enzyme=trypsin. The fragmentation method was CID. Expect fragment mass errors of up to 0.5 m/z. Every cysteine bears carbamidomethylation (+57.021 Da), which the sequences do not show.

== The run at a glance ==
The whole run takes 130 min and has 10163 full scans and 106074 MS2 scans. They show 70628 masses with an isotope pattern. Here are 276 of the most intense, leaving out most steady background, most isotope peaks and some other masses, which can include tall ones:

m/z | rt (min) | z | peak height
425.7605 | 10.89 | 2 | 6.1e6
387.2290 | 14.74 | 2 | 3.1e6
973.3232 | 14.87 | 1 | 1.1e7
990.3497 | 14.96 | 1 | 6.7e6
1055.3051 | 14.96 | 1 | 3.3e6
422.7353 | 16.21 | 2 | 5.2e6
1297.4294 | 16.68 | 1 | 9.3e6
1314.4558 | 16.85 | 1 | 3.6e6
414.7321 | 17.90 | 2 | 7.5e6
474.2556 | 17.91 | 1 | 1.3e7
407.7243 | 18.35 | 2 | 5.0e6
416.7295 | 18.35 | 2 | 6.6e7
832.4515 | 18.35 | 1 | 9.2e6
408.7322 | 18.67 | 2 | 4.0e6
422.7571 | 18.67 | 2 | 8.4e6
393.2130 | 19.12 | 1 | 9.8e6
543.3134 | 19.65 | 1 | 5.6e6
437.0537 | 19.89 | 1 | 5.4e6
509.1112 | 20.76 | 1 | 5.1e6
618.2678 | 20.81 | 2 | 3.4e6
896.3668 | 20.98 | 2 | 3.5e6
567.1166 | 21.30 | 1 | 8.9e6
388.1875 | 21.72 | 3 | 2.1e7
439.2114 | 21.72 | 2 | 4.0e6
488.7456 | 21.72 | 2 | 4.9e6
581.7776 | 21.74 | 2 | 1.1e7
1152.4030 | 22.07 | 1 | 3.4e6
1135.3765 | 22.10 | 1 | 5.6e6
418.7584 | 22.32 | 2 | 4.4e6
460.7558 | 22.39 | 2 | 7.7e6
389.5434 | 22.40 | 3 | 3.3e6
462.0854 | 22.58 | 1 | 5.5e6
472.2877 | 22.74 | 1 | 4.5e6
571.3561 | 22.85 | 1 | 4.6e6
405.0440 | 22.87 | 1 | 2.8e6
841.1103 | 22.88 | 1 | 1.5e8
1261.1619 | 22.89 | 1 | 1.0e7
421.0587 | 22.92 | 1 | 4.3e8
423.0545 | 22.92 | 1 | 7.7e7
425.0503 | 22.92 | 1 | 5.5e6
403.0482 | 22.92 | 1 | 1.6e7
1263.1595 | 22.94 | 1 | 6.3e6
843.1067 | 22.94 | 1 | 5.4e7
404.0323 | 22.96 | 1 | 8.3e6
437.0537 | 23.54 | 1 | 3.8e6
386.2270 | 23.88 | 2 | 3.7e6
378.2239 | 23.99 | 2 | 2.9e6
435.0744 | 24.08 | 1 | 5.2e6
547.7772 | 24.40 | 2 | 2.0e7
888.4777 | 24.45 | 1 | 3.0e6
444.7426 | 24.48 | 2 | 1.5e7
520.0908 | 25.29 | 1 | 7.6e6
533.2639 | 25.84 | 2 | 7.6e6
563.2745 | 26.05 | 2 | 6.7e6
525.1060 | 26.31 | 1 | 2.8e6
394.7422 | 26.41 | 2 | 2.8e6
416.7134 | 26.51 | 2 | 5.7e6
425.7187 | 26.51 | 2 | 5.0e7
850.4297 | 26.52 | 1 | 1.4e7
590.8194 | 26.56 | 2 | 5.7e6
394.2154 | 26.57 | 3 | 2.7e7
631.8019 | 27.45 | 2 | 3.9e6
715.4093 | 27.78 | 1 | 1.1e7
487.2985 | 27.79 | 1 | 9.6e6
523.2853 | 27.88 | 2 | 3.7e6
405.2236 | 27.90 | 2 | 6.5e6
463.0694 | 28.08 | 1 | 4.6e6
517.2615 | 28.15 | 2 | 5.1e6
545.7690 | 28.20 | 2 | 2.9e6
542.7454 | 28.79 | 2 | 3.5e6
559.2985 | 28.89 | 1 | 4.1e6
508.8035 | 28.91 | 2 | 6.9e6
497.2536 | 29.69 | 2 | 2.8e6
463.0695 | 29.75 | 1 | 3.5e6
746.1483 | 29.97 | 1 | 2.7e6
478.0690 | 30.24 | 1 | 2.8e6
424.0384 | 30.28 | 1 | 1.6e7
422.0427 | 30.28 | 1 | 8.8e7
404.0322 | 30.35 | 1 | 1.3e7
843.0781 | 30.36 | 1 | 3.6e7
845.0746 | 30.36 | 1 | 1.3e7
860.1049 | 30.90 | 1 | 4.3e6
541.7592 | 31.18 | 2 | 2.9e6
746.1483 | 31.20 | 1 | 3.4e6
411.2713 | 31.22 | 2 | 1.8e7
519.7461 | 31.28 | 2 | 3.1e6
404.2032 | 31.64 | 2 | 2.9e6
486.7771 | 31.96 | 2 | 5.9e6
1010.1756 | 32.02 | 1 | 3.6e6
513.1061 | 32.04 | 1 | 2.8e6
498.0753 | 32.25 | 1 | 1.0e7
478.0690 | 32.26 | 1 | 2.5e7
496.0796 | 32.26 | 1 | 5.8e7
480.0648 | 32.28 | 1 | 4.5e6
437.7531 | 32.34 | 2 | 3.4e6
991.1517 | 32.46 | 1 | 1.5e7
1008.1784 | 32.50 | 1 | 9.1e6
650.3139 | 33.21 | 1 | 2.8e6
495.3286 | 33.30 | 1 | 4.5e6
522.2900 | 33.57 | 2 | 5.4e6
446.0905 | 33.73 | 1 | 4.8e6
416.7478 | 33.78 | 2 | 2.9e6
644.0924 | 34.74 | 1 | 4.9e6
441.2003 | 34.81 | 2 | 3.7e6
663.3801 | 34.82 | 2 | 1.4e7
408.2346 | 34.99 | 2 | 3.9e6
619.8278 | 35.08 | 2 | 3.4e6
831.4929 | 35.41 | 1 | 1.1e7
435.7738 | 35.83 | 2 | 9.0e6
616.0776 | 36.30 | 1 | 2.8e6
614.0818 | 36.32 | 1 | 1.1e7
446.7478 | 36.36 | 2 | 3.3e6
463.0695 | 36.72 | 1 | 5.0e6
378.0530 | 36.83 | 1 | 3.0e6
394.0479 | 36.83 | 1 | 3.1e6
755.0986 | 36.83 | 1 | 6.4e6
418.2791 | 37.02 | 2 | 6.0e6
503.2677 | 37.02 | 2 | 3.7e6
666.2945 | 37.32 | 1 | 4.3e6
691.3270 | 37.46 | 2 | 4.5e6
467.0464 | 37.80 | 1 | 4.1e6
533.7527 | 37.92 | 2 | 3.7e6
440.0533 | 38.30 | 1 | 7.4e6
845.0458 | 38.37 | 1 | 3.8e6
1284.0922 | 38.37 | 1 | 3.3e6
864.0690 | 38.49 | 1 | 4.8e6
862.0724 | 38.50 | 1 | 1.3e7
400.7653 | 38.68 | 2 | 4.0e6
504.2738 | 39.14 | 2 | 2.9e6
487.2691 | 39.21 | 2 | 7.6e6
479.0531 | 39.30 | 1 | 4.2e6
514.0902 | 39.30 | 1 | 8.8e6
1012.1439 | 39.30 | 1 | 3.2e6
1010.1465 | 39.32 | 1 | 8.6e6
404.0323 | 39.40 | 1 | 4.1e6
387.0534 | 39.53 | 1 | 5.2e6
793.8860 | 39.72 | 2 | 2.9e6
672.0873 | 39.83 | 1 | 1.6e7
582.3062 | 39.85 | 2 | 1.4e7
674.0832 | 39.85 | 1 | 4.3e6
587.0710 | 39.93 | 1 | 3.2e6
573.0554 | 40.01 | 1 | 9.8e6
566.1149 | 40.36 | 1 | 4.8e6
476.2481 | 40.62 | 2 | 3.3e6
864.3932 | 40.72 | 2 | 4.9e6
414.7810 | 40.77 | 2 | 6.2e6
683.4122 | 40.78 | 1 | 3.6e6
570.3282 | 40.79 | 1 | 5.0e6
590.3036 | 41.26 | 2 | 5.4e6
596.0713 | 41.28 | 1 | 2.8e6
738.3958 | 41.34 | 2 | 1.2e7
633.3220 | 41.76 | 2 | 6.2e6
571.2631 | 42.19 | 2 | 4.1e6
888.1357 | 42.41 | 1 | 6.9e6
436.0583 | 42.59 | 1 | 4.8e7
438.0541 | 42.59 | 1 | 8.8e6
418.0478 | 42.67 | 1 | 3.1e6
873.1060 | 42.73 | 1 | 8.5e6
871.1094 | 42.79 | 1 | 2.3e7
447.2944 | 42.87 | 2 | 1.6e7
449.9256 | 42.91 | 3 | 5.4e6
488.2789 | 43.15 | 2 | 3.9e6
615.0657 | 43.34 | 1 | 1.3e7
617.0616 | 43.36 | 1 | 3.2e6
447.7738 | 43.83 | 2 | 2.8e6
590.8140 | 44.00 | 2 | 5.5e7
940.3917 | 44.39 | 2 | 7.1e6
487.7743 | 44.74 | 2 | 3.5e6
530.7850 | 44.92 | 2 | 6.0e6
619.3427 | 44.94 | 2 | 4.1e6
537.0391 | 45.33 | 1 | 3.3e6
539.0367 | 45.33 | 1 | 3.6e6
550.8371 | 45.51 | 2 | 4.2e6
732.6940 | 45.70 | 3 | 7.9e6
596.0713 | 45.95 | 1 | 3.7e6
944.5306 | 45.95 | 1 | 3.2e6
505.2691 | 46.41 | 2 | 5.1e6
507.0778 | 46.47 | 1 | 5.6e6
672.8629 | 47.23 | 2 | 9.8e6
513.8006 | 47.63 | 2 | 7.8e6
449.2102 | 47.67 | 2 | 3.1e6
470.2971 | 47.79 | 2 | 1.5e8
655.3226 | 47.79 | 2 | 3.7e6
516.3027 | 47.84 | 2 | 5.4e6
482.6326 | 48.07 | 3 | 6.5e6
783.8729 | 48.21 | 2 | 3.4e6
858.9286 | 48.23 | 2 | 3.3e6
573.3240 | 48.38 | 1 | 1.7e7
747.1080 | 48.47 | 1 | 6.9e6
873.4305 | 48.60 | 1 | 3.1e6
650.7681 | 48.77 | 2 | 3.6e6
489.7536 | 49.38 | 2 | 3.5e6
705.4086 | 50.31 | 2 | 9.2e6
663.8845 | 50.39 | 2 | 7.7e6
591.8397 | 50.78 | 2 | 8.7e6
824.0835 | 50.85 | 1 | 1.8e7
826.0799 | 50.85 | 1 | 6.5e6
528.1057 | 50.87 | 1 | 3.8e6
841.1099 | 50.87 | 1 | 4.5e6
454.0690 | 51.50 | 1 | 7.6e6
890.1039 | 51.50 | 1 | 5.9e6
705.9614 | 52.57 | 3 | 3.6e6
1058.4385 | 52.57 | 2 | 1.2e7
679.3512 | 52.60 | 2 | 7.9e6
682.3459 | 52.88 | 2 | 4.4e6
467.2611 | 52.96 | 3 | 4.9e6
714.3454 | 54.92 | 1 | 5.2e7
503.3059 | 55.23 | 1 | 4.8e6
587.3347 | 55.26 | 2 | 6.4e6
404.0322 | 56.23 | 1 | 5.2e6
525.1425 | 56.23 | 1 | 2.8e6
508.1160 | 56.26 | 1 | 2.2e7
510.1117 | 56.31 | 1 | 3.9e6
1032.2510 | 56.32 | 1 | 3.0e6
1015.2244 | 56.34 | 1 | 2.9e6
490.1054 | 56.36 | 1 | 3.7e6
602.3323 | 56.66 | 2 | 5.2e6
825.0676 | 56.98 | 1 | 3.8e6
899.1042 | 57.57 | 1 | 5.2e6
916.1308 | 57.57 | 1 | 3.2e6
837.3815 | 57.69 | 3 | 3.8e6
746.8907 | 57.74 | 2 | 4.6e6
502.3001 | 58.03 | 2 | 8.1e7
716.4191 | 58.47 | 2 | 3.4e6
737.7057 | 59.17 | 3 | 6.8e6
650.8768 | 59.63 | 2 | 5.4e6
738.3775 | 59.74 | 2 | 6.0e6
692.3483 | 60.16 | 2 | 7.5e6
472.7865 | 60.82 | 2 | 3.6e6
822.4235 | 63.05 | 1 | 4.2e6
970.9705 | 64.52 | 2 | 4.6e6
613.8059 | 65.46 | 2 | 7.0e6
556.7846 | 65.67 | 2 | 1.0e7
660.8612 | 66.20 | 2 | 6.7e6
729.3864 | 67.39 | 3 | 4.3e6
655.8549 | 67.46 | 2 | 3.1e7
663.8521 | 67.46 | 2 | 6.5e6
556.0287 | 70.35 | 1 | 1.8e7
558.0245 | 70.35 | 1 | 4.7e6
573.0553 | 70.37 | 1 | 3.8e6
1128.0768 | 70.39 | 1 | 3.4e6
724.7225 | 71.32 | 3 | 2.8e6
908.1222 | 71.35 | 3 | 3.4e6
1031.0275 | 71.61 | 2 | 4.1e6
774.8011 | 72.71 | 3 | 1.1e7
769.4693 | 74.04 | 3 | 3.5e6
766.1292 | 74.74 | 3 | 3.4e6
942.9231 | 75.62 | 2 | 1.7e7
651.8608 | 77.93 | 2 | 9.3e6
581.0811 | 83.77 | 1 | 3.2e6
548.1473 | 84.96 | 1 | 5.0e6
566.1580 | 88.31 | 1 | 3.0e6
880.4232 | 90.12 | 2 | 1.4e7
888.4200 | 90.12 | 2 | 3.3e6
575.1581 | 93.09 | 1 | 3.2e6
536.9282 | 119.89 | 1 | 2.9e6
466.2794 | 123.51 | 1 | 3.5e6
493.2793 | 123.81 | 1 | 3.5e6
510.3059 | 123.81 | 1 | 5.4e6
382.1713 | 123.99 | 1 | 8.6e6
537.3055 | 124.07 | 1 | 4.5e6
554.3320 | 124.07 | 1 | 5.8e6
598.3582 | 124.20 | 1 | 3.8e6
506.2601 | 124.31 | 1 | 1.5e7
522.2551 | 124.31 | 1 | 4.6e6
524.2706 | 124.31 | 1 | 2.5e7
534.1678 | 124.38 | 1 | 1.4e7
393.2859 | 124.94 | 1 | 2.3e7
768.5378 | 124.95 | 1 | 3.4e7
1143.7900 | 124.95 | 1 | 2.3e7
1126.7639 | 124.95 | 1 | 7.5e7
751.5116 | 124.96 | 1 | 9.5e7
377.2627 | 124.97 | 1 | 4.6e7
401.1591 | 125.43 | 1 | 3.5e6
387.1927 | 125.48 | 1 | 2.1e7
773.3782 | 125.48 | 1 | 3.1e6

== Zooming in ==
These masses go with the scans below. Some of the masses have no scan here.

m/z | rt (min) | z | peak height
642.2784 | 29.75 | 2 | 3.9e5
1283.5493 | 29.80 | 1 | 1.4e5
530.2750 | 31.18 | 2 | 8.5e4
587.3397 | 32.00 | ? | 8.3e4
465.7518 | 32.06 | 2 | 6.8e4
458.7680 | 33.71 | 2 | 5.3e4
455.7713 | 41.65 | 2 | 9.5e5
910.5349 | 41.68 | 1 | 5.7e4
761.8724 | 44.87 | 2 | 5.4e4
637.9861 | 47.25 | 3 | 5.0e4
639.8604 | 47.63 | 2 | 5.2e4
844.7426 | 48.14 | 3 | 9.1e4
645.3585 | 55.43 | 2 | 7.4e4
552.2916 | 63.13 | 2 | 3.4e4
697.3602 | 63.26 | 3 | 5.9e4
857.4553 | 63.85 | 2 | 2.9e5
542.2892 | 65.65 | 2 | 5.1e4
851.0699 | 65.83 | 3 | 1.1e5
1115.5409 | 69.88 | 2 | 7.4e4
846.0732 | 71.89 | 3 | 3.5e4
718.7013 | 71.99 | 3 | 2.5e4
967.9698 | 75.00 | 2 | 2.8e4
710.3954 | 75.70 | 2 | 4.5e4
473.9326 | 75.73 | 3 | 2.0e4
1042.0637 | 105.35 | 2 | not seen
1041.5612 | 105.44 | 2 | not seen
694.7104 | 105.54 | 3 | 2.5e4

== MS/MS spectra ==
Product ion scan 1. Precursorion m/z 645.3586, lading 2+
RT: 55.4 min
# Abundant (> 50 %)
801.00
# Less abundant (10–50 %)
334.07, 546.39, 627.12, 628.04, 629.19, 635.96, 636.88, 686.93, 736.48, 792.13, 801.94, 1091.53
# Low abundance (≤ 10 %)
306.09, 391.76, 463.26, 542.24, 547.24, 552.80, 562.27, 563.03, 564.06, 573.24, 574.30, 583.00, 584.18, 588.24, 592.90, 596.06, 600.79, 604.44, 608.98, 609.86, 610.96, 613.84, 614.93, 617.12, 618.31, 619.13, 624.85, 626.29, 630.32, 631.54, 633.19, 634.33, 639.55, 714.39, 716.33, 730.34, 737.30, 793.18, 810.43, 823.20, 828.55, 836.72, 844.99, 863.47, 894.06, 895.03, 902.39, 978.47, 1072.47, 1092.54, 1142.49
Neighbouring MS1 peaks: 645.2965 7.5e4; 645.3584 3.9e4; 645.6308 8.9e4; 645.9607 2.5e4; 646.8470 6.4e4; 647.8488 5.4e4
Marked peaks:
1091.53,y10
546.39,y10^2 or a5
716.33,y7
542.24,y5
863.47,y8
978.47,y9
1092.54,y10 13C
574.30,b5
1072.47,b10
730.34,b7-18
Rank 1: VVLDFSSPNIAK
How sure: near certain, 99%

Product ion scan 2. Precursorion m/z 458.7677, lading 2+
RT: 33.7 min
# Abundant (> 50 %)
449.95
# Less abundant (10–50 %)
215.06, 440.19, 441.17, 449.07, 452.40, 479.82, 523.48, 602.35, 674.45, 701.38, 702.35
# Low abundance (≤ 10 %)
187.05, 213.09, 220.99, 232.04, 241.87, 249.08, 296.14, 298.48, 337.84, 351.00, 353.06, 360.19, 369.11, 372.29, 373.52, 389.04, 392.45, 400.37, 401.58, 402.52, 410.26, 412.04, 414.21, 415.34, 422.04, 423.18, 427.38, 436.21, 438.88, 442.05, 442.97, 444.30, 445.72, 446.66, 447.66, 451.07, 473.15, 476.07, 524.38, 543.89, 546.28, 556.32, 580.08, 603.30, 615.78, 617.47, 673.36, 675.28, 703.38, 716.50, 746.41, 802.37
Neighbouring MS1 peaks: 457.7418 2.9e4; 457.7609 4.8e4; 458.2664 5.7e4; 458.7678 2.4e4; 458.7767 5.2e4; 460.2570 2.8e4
Marked peaks:
449.07,precursor-18^2
701.38,y6
702.35,y6 13C
602.35,y5
215.06,b2
442.97,b4
187.05,a2
473.15,y4
360.19,y3
556.32,b5
603.30,y5 13C
232.04,y2
296.14,b3-18
802.37,y7
Rank 1: ITVELQGR with an M+1 precursor
How sure: near certain, 99%

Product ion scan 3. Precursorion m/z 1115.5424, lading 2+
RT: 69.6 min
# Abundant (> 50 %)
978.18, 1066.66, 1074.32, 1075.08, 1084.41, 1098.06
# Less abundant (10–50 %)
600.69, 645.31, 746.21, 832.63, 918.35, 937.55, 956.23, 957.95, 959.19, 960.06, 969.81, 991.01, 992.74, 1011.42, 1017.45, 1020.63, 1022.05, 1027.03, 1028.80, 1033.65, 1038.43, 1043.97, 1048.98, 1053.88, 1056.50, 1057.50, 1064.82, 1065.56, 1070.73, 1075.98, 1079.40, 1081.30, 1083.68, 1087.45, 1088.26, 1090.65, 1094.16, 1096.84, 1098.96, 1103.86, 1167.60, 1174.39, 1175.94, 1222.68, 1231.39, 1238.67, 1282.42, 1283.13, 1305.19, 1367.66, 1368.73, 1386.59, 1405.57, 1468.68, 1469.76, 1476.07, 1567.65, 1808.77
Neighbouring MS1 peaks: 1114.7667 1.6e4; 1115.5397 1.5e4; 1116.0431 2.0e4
Marked peaks:
978.18,y17^2
1468.68,y13
1038.43,y9
1238.67,y11
1469.76,y13 13C
645.31,y6
1028.80,y18^2
1174.39,b11-18
937.55,y8
1367.66,y12
1567.65,b14-18
1368.73,y12 13C
1167.60,y10
Rank 1: SSTPFELTEAETEYSVNVVK
How sure: very likely, 90%

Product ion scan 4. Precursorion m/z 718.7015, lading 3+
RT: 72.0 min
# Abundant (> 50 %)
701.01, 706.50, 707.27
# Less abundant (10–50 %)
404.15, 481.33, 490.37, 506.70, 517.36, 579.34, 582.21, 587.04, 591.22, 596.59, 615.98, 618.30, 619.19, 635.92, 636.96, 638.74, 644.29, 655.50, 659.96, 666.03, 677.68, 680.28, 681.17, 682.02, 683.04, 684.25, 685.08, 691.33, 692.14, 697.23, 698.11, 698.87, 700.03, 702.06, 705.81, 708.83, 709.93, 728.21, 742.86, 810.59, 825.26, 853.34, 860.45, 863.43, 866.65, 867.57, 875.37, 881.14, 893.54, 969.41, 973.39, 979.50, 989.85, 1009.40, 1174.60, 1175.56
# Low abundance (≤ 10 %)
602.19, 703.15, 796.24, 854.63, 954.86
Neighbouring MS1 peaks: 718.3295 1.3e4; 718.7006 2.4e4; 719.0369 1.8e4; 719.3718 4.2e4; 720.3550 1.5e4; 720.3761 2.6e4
Marked peaks:
875.37,b16^2
979.50,y9
517.36,y5
973.39,b9
1174.60,b11
680.28,y6
404.15,y4
860.45,b8
Rank 1: TPTEVNAFLSNPTTYISAAR with an M+1 precursor
How sure: very likely, 85%
Lower-ranked matches: anything else - long shot, 15%

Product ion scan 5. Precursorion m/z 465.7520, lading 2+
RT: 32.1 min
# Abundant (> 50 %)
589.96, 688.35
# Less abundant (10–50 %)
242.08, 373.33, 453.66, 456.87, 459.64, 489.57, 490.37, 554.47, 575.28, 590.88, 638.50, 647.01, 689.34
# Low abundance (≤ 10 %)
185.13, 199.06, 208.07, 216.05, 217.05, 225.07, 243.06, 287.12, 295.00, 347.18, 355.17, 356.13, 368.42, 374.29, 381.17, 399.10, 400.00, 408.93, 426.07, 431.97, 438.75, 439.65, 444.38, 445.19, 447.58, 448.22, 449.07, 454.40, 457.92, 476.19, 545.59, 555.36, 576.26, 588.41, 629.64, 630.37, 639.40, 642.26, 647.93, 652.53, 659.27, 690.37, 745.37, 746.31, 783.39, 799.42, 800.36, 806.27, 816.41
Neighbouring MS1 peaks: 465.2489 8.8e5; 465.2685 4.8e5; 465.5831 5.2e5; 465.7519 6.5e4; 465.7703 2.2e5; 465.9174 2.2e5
Marked peaks: no assignments
Rank 1: no confident match

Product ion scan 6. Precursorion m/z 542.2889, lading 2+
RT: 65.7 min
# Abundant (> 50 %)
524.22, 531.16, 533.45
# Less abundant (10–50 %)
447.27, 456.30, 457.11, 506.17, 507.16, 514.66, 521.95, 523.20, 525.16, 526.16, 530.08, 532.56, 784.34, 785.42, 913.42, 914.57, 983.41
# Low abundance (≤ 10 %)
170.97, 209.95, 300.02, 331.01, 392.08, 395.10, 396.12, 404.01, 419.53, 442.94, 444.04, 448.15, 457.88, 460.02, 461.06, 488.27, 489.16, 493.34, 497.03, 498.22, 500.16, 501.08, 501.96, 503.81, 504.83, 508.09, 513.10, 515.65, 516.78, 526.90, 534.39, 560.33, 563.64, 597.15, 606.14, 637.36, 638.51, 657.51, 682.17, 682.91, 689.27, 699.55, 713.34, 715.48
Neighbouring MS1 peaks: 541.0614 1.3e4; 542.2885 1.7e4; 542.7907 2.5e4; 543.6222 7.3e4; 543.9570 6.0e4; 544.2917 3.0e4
Marked peaks:
533.45,precursor-18^2
524.22,y4
784.34,y6
913.42,y7
506.17,y4-18
447.27,b4
914.57,y7 13C
785.42,y6 13C
637.36,y5
560.33,b5
170.97,b2
395.10,y3
300.02,b3
689.27,b6
Rank 1: GIEFLETFK
How sure: very likely, 95%

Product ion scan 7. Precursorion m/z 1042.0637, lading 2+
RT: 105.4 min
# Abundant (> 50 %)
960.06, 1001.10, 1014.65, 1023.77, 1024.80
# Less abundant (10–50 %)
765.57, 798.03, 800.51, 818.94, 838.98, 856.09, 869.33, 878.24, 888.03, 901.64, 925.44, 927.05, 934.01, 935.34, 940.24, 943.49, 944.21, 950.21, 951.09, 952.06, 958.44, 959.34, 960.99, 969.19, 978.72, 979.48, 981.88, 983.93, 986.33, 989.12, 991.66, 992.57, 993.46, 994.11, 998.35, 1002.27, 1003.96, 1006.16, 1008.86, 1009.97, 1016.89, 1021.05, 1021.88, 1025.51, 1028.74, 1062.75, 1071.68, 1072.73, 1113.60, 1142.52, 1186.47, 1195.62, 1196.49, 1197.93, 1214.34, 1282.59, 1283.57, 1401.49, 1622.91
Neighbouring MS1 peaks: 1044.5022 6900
Marked peaks:
800.51,y8
940.24,b10
1282.59,b14
1195.62,b13
1283.57,b14 13C
958.44,y10
1622.91,b18
1142.52,y12
869.33,b9
1071.68,y11
1196.49,b13 13C
1072.73,y11 13C
Rank 1: DQLADIAAAAALASGVALDAVR with an M+1 precursor
How sure: toss-up, 60%
Lower-ranked matches: anything else - toss-up, 40%

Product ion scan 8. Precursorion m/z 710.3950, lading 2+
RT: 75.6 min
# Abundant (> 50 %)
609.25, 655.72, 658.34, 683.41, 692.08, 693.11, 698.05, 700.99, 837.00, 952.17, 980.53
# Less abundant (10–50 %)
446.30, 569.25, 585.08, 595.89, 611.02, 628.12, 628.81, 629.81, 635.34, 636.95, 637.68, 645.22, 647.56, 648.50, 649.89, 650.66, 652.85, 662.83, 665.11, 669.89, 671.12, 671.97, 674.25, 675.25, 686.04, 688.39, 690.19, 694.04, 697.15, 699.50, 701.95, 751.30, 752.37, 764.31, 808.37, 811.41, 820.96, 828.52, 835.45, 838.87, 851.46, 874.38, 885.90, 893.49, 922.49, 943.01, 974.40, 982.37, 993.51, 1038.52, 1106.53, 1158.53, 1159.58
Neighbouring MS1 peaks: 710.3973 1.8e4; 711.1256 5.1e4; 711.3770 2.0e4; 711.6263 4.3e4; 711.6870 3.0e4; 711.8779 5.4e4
Marked peaks:
609.25,y5
922.49,y8
993.51,y9
1158.53,b11
974.40,b9
851.46,y7
811.41,b8
446.30,y4
569.25,b6
1106.53,y10
Rank 1: LEALAAELYALSR
How sure: near certain, 99%

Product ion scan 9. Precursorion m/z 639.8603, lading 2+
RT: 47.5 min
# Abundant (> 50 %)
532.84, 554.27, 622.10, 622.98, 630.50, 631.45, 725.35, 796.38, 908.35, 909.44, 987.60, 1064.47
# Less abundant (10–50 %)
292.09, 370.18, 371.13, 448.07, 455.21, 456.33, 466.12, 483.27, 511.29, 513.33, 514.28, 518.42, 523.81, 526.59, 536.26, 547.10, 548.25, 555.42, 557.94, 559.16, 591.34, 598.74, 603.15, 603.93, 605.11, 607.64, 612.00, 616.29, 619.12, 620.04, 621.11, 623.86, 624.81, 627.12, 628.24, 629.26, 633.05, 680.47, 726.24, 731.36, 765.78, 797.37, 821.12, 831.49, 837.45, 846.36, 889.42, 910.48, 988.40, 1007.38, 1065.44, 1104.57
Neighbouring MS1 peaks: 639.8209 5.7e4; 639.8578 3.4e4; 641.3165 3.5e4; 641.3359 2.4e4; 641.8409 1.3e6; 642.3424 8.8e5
Marked peaks:
725.35,y7
630.50,precursor-18^2
796.38,y8
909.44,y9
554.27,b7
726.24,y7 13C
555.42,b7 13C
483.27,b6
455.21,y9^2 or a6
910.48,y9 13C
513.33,y5
370.18,b5
797.37,y8 13C
536.26,b7-18
1104.57,b13
837.45,b10
Rank 1: AGLGAIAPDAPAVR
How sure: near certain, 99%

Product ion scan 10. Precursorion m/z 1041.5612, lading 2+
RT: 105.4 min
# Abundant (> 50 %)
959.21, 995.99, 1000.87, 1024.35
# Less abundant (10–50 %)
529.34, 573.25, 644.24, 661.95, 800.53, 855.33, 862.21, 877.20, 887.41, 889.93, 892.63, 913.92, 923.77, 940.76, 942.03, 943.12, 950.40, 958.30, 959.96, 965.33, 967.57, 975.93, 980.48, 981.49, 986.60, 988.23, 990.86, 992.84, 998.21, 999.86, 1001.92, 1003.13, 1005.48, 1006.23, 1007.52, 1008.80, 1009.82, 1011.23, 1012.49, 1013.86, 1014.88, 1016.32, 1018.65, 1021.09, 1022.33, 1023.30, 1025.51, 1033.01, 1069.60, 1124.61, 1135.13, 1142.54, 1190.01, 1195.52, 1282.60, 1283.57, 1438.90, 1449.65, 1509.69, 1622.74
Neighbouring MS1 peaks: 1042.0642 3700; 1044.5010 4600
Marked peaks:
800.53,y8
887.41,y9
1195.52,b13
1124.61,b12 or y12-18
1282.60,b14
1142.54,y12
573.25,y5
1509.69,b17
644.24,y6
1283.57,b14 13C
1622.74,b18
Rank 1: DQLADIAAAAALASGVALDAVR
How sure: very likely, 90%

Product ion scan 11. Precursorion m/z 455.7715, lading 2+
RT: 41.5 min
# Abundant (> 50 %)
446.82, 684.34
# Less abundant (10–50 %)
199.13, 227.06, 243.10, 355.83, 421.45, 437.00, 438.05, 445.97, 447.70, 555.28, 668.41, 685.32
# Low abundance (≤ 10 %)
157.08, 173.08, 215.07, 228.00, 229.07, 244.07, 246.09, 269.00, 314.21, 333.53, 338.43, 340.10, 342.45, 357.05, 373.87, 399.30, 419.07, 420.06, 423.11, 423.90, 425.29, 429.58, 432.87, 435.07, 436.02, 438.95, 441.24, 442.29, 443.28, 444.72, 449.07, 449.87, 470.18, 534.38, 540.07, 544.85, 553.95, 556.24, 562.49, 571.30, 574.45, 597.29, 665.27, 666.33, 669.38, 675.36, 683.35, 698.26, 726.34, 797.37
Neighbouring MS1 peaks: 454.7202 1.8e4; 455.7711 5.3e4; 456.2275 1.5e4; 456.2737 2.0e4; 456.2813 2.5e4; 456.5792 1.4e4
Marked peaks:
446.82,precursor-18^2
684.34,y7
227.06,y2 or b2
685.32,y7 13C
199.13,a2
441.24,y4
597.29,y6
470.18,b5
314.21,b3
571.30,b6
423.11,y4-18
797.37,y8
340.10,y3
Rank 1: LLSGVTIAH
How sure: near certain, 99%

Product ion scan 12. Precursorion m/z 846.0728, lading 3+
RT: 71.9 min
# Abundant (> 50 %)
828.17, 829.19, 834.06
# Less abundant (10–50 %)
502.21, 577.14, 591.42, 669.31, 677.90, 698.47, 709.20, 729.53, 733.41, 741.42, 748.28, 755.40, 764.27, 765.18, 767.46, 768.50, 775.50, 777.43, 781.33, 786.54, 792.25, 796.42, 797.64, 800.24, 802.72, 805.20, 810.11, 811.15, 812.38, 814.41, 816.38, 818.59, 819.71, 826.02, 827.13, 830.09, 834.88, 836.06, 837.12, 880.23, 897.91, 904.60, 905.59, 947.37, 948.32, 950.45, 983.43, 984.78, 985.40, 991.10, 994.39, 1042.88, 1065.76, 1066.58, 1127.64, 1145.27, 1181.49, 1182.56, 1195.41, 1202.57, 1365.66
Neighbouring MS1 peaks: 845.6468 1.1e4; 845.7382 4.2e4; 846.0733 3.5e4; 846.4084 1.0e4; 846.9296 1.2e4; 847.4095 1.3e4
Marked peaks: no assignments
Rank 1: no confident match

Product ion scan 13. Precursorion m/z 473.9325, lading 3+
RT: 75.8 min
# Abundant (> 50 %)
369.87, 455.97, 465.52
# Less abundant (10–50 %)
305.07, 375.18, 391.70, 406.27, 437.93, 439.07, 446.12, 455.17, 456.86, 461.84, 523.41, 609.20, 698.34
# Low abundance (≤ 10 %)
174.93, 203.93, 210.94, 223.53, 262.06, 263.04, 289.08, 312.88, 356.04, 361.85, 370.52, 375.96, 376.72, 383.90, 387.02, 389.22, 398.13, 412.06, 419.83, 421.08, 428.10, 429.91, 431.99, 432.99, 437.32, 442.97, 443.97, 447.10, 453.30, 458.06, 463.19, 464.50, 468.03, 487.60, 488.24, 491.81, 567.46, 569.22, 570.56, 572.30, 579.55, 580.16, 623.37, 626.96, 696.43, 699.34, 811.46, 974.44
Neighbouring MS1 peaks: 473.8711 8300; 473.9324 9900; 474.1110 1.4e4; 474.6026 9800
Same neutral mass as scan 8, at another charge and at about the same time. Shared peaks include scan 8's b6, b8, b9, y4 and y5.
Marked peaks:
375.18,y3
523.41,b10^2
446.12,y4
609.20,y5
461.84,y8^2
406.27,b8^2
305.07,y5^2
698.34,b7
262.06,y2
361.85,y6^2
579.55,b11^2
699.34,b7 13C
623.37,b12^2
811.46,b8
447.10,y4 13C
974.44,b9
569.22,b6
Rank 1: LEALAAELYALSR
How sure: near certain, 99%

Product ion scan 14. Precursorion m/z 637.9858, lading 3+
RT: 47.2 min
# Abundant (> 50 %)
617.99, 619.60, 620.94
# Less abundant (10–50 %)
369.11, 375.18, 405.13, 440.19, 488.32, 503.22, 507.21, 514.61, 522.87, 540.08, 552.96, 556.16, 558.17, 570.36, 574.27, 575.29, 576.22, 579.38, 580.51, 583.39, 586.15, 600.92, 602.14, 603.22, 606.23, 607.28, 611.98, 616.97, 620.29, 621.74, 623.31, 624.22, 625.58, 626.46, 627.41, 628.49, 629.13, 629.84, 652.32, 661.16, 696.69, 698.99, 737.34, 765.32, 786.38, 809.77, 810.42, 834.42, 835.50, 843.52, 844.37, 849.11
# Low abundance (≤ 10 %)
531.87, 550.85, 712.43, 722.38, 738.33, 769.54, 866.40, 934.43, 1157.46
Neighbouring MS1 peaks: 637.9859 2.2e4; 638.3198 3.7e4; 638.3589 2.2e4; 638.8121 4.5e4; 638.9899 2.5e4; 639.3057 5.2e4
Marked peaks:
574.27,y5
737.34,y6
835.50,y14^2
503.22,y4
844.37,b7-17
375.18,y3
575.29,y5 13C
712.43,y12^2
866.40,y7
738.33,y6 13C
769.54,b13^2
Rank 1: ELVFKEDGQEYAQVTR
How sure: near certain, 99%

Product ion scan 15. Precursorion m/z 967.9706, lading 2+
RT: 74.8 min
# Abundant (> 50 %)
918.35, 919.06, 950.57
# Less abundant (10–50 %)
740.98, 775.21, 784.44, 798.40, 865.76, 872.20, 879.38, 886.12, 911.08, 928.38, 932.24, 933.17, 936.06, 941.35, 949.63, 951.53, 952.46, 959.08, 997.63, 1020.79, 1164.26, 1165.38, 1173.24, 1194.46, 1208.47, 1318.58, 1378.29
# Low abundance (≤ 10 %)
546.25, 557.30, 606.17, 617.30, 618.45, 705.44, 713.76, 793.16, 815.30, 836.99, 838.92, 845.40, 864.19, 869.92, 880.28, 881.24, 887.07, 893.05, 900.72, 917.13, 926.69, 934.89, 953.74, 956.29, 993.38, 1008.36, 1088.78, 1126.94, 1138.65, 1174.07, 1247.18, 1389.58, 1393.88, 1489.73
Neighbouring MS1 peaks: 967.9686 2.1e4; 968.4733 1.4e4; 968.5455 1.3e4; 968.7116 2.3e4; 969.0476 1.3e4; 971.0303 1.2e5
Marked peaks:
959.08,precursor-18^2
1194.46,y10
1318.58,b13
879.38,y7
617.30,y5
546.25,y4
880.28,y7 13C
1389.58,b14
815.30,y15-18^2
1008.36,y8
1489.73,y13
Rank 1: [+42.0106]-SSATGPVVDAEYVAEIER
How sure: very likely, 90%

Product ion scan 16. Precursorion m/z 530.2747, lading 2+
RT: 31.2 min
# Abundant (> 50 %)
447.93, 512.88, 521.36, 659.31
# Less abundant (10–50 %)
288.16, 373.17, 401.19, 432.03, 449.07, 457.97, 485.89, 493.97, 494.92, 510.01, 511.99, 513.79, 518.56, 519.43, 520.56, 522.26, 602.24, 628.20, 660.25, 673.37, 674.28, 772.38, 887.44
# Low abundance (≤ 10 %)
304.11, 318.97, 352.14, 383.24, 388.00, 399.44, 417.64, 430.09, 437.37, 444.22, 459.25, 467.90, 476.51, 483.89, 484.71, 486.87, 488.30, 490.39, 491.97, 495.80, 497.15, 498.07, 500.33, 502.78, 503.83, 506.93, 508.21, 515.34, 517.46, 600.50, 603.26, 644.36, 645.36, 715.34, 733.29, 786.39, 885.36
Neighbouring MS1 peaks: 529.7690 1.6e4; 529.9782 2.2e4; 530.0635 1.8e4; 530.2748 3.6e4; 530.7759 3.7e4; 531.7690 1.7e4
Marked peaks:
521.36,precursor-18^2
659.31,y6
494.92,y9^2
887.44,y8
660.25,y6 13C
432.03,y3
628.20,b7
373.17,a4
602.24,y5
288.16,b3
401.19,b4
772.38,y7
444.22,y8^2
515.34,b6
383.24,b4-18
497.15,b6-18
304.11,y2
603.26,y5 13C
885.36,b9
Rank 1: ATDLGGLQER
How sure: near certain, 99%

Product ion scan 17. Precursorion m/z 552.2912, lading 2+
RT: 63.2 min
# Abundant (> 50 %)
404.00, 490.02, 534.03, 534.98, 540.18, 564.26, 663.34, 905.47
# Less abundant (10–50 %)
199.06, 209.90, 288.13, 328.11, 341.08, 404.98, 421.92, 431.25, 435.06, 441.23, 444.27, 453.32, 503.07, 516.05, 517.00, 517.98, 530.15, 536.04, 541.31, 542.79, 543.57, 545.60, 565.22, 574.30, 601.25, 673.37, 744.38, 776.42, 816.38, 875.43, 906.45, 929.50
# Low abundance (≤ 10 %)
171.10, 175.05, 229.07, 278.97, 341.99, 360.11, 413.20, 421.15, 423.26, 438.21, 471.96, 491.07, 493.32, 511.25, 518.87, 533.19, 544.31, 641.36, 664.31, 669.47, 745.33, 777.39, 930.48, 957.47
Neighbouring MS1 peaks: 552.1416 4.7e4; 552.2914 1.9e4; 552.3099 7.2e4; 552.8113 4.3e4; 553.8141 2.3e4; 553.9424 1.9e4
Marked peaks:
542.79,precursor-18^2
503.07,y5
574.30,y6
530.15,b5
673.37,y7
431.25,b4
601.25,b6
744.38,y8
875.43,y9
229.07,b2
957.47,b10
438.21,y9^2
745.33,y8 13C
641.36,b7-17
360.11,b3
413.20,b4-18
Rank 1: DLMAVAGDALK
How sure: very likely, 90%

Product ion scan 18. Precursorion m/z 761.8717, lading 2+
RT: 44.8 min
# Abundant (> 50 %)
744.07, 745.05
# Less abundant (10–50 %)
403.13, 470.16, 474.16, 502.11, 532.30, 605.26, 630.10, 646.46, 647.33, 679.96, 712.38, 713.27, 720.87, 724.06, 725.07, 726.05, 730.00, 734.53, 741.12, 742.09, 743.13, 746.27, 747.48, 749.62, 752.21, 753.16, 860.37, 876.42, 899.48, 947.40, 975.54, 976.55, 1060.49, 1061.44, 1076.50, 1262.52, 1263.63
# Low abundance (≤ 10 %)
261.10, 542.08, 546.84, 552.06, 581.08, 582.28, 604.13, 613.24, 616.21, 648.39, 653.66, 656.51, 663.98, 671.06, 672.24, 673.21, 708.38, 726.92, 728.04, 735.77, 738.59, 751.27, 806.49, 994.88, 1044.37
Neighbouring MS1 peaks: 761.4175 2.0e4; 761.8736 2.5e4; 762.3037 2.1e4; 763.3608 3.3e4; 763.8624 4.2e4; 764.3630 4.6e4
Marked peaks:
647.33,y7
1262.52,y13
1076.50,y11
947.40,y10
860.37,y9
1263.63,y13 13C
532.30,y6
474.16,y10^2
876.42,b8
648.39,y7 13C
261.10,y3 or b2
1044.37,b10-18
Rank 1: FLGEESNVDATVGGK
How sure: near certain, 99%

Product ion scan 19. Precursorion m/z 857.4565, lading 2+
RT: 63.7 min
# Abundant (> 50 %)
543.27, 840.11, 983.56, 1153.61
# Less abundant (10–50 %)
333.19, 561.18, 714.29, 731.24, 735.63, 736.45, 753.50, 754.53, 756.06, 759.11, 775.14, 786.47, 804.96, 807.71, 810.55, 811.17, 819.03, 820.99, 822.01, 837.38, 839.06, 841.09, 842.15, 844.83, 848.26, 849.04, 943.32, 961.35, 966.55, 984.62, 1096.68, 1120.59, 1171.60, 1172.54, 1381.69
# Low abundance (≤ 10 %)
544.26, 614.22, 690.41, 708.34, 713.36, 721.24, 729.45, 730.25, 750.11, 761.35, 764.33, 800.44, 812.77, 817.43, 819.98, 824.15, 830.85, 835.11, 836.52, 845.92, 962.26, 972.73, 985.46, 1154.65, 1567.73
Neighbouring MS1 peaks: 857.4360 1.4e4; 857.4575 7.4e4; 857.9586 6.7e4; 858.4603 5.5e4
Marked peaks:
983.56,y9
543.27,y5
1153.61,y11
753.50,y7
1171.60,b11
731.24,b7
984.62,y9 13C
848.26,precursor-18^2
1172.54,b11 13C
714.29,b7-17
1381.69,b13
561.18,b5
754.53,y7 13C
961.35,b9
333.19,y3
943.32,b9-18
966.55,y9-17
1096.68,y10
1154.65,y11 13C
544.26,y5 13C
1567.73,b15
764.33,y14^2
962.26,b9 13C
836.52,y8-18
713.36,b7-18
Rank 1: VSQDMGIETPIPISVK
How sure: near certain, 99%

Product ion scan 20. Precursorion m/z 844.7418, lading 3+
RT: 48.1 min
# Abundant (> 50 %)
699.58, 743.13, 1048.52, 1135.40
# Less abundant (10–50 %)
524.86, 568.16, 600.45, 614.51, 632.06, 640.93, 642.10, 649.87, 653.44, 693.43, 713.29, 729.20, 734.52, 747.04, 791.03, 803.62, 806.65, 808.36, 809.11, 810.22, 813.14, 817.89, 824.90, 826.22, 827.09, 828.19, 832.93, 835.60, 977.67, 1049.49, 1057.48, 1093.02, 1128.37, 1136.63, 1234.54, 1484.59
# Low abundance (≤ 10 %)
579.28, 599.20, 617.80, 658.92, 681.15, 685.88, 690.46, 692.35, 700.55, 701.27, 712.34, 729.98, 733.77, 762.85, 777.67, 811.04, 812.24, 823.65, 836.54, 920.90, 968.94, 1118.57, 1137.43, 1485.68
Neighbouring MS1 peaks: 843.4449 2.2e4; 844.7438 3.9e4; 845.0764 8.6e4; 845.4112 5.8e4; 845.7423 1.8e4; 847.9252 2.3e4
Marked peaks:
743.13,b16^2
1048.52,y11
699.58,b15^2
1135.40,y12
649.87,b14^2
1049.49,y11 13C
524.86,y11^2
640.93,b14-18^2
1057.48,b11 or b22^2
1093.02,b23^2
614.51,b13^2
1484.59,b16
977.67,b21^2
653.44,y14^2
1234.54,y13
617.80,y13^2
690.46,b15-18^2
920.90,b20^2
681.15,b8
579.28,y6
692.35,y7
1485.68,b16 13C
1118.57,y12-17
Rank 1: STLAGHGGYVNAVAVSPDGSLCASGGK
How sure: near certain, 99%

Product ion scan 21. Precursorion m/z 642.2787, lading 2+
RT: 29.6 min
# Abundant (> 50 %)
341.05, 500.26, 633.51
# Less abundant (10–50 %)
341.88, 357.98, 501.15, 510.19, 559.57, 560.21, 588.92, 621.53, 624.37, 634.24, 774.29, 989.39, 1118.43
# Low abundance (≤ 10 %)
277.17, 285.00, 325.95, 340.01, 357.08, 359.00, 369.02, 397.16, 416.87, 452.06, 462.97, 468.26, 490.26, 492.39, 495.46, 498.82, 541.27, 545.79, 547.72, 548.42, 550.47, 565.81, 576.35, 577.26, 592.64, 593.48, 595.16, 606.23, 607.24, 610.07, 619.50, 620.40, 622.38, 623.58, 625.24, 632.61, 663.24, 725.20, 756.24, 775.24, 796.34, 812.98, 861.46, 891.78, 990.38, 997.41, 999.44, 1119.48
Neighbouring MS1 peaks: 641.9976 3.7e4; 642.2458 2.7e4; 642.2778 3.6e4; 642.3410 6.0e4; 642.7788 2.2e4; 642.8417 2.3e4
Marked peaks:
633.51,precursor-18^2
1118.43,b13
774.29,b10
634.24,precursor-17^2
510.19,y4
989.39,b12
1119.48,b13 13C
277.17,y2-18
861.46,b11
756.24,b10-18
796.34,y7
541.27,b8-18
990.38,b12 13C
725.20,y6
997.41,y10
775.24,b10 13C
Rank 1: GAGTGGSASQSQEF
How sure: near certain, 99%

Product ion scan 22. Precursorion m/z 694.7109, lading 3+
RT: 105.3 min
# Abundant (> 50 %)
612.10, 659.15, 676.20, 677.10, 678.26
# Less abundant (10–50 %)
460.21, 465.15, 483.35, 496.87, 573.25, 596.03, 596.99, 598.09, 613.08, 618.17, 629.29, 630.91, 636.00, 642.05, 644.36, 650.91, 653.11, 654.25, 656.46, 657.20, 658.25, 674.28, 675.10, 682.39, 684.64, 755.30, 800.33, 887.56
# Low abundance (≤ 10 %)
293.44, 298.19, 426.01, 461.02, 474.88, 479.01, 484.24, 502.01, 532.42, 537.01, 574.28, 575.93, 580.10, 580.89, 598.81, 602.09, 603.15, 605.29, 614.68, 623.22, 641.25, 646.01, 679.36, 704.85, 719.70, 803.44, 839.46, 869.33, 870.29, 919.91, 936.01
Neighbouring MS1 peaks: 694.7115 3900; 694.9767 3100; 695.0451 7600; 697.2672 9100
Same neutral mass as scan 10, in a different charge state and at about the same time. The peaks in common include that scan's y5, y6, y8 and y9.
Marked peaks:
678.26,y15^2
642.05,b14^2
800.33,y8
460.21,y4
656.46,b6
644.36,y6
887.56,y9
755.30,b17^2
573.25,y5
919.91,y20^2
461.02,y4 13C
Rank 1: DQLADIAAAAALASGVALDAVR
How sure: very likely, 90%

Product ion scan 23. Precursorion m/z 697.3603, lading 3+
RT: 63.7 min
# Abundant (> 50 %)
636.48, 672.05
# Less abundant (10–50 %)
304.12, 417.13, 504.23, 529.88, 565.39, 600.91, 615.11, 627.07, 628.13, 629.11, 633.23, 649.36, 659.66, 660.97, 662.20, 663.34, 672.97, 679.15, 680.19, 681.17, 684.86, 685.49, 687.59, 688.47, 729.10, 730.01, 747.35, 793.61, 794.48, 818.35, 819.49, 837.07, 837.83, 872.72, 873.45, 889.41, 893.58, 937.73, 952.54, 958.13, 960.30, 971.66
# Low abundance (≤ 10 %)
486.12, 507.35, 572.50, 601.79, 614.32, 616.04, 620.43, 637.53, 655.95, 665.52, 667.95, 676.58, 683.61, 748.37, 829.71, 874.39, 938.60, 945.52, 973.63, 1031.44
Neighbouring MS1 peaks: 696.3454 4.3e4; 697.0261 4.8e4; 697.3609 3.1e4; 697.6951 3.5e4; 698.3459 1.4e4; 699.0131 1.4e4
Marked peaks:
636.48,b12^2
672.05,b13^2
793.61,b15^2
600.91,b11^2
818.35,y7
958.13,b18^2
893.58,y17^2 or b17^2
837.07,b16^2
565.39,b10^2
747.35,y6
889.41,y8
529.88,b9^2
504.23,y4
729.10,b14^2 or y14-18^2
819.49,y7 13C
304.12,y2 or b2
417.13,y3
633.23,y5
1031.44,y10
748.37,y6 13C
945.52,b8
Rank 1: RFPTLQSDIAAAANESLER with an M+1 precursor
How sure: near certain, 99%

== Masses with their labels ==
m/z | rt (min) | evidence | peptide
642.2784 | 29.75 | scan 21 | GAGTGGSASQSQEF
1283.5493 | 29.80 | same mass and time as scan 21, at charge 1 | GAGTGGSASQSQEF
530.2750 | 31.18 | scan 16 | ATDLGGLQER
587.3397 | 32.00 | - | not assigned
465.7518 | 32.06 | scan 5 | not assigned
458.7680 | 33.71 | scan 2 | ITVELQGR with an M+1 precursor
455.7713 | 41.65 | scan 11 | LLSGVTIAH
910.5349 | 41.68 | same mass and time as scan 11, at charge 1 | LLSGVTIAH
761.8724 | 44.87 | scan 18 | FLGEESNVDATVGGK
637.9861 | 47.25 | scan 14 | ELVFKEDGQEYAQVTR
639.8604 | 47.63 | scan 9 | AGLGAIAPDAPAVR
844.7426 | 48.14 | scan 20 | STLAGHGGYVNAVAVSPDGSLCASGGK
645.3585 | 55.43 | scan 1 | VVLDFSSPNIAK
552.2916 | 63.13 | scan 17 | DLMAVAGDALK
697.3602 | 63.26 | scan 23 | RFPTLQSDIAAAANESLER with an M+1 precursor
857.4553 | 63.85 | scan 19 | VSQDMGIETPIPISVK
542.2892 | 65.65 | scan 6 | GIEFLETFK
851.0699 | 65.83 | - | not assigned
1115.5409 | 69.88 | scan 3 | SSTPFELTEAETEYSVNVVK
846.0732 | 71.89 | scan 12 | not assigned
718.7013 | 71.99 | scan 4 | TPTEVNAFLSNPTTYISAAR with an M+1 precursor
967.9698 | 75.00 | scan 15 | [+42.0106]-SSATGPVVDAEYVAEIER
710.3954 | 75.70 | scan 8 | LEALAAELYALSR
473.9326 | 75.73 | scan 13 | LEALAAELYALSR
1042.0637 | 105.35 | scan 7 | DQLADIAAAAALASGVALDAVR with an M+1 precursor (uncertain)
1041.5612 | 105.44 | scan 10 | DQLADIAAAAALASGVALDAVR
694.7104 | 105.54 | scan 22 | DQLADIAAAAALASGVALDAVR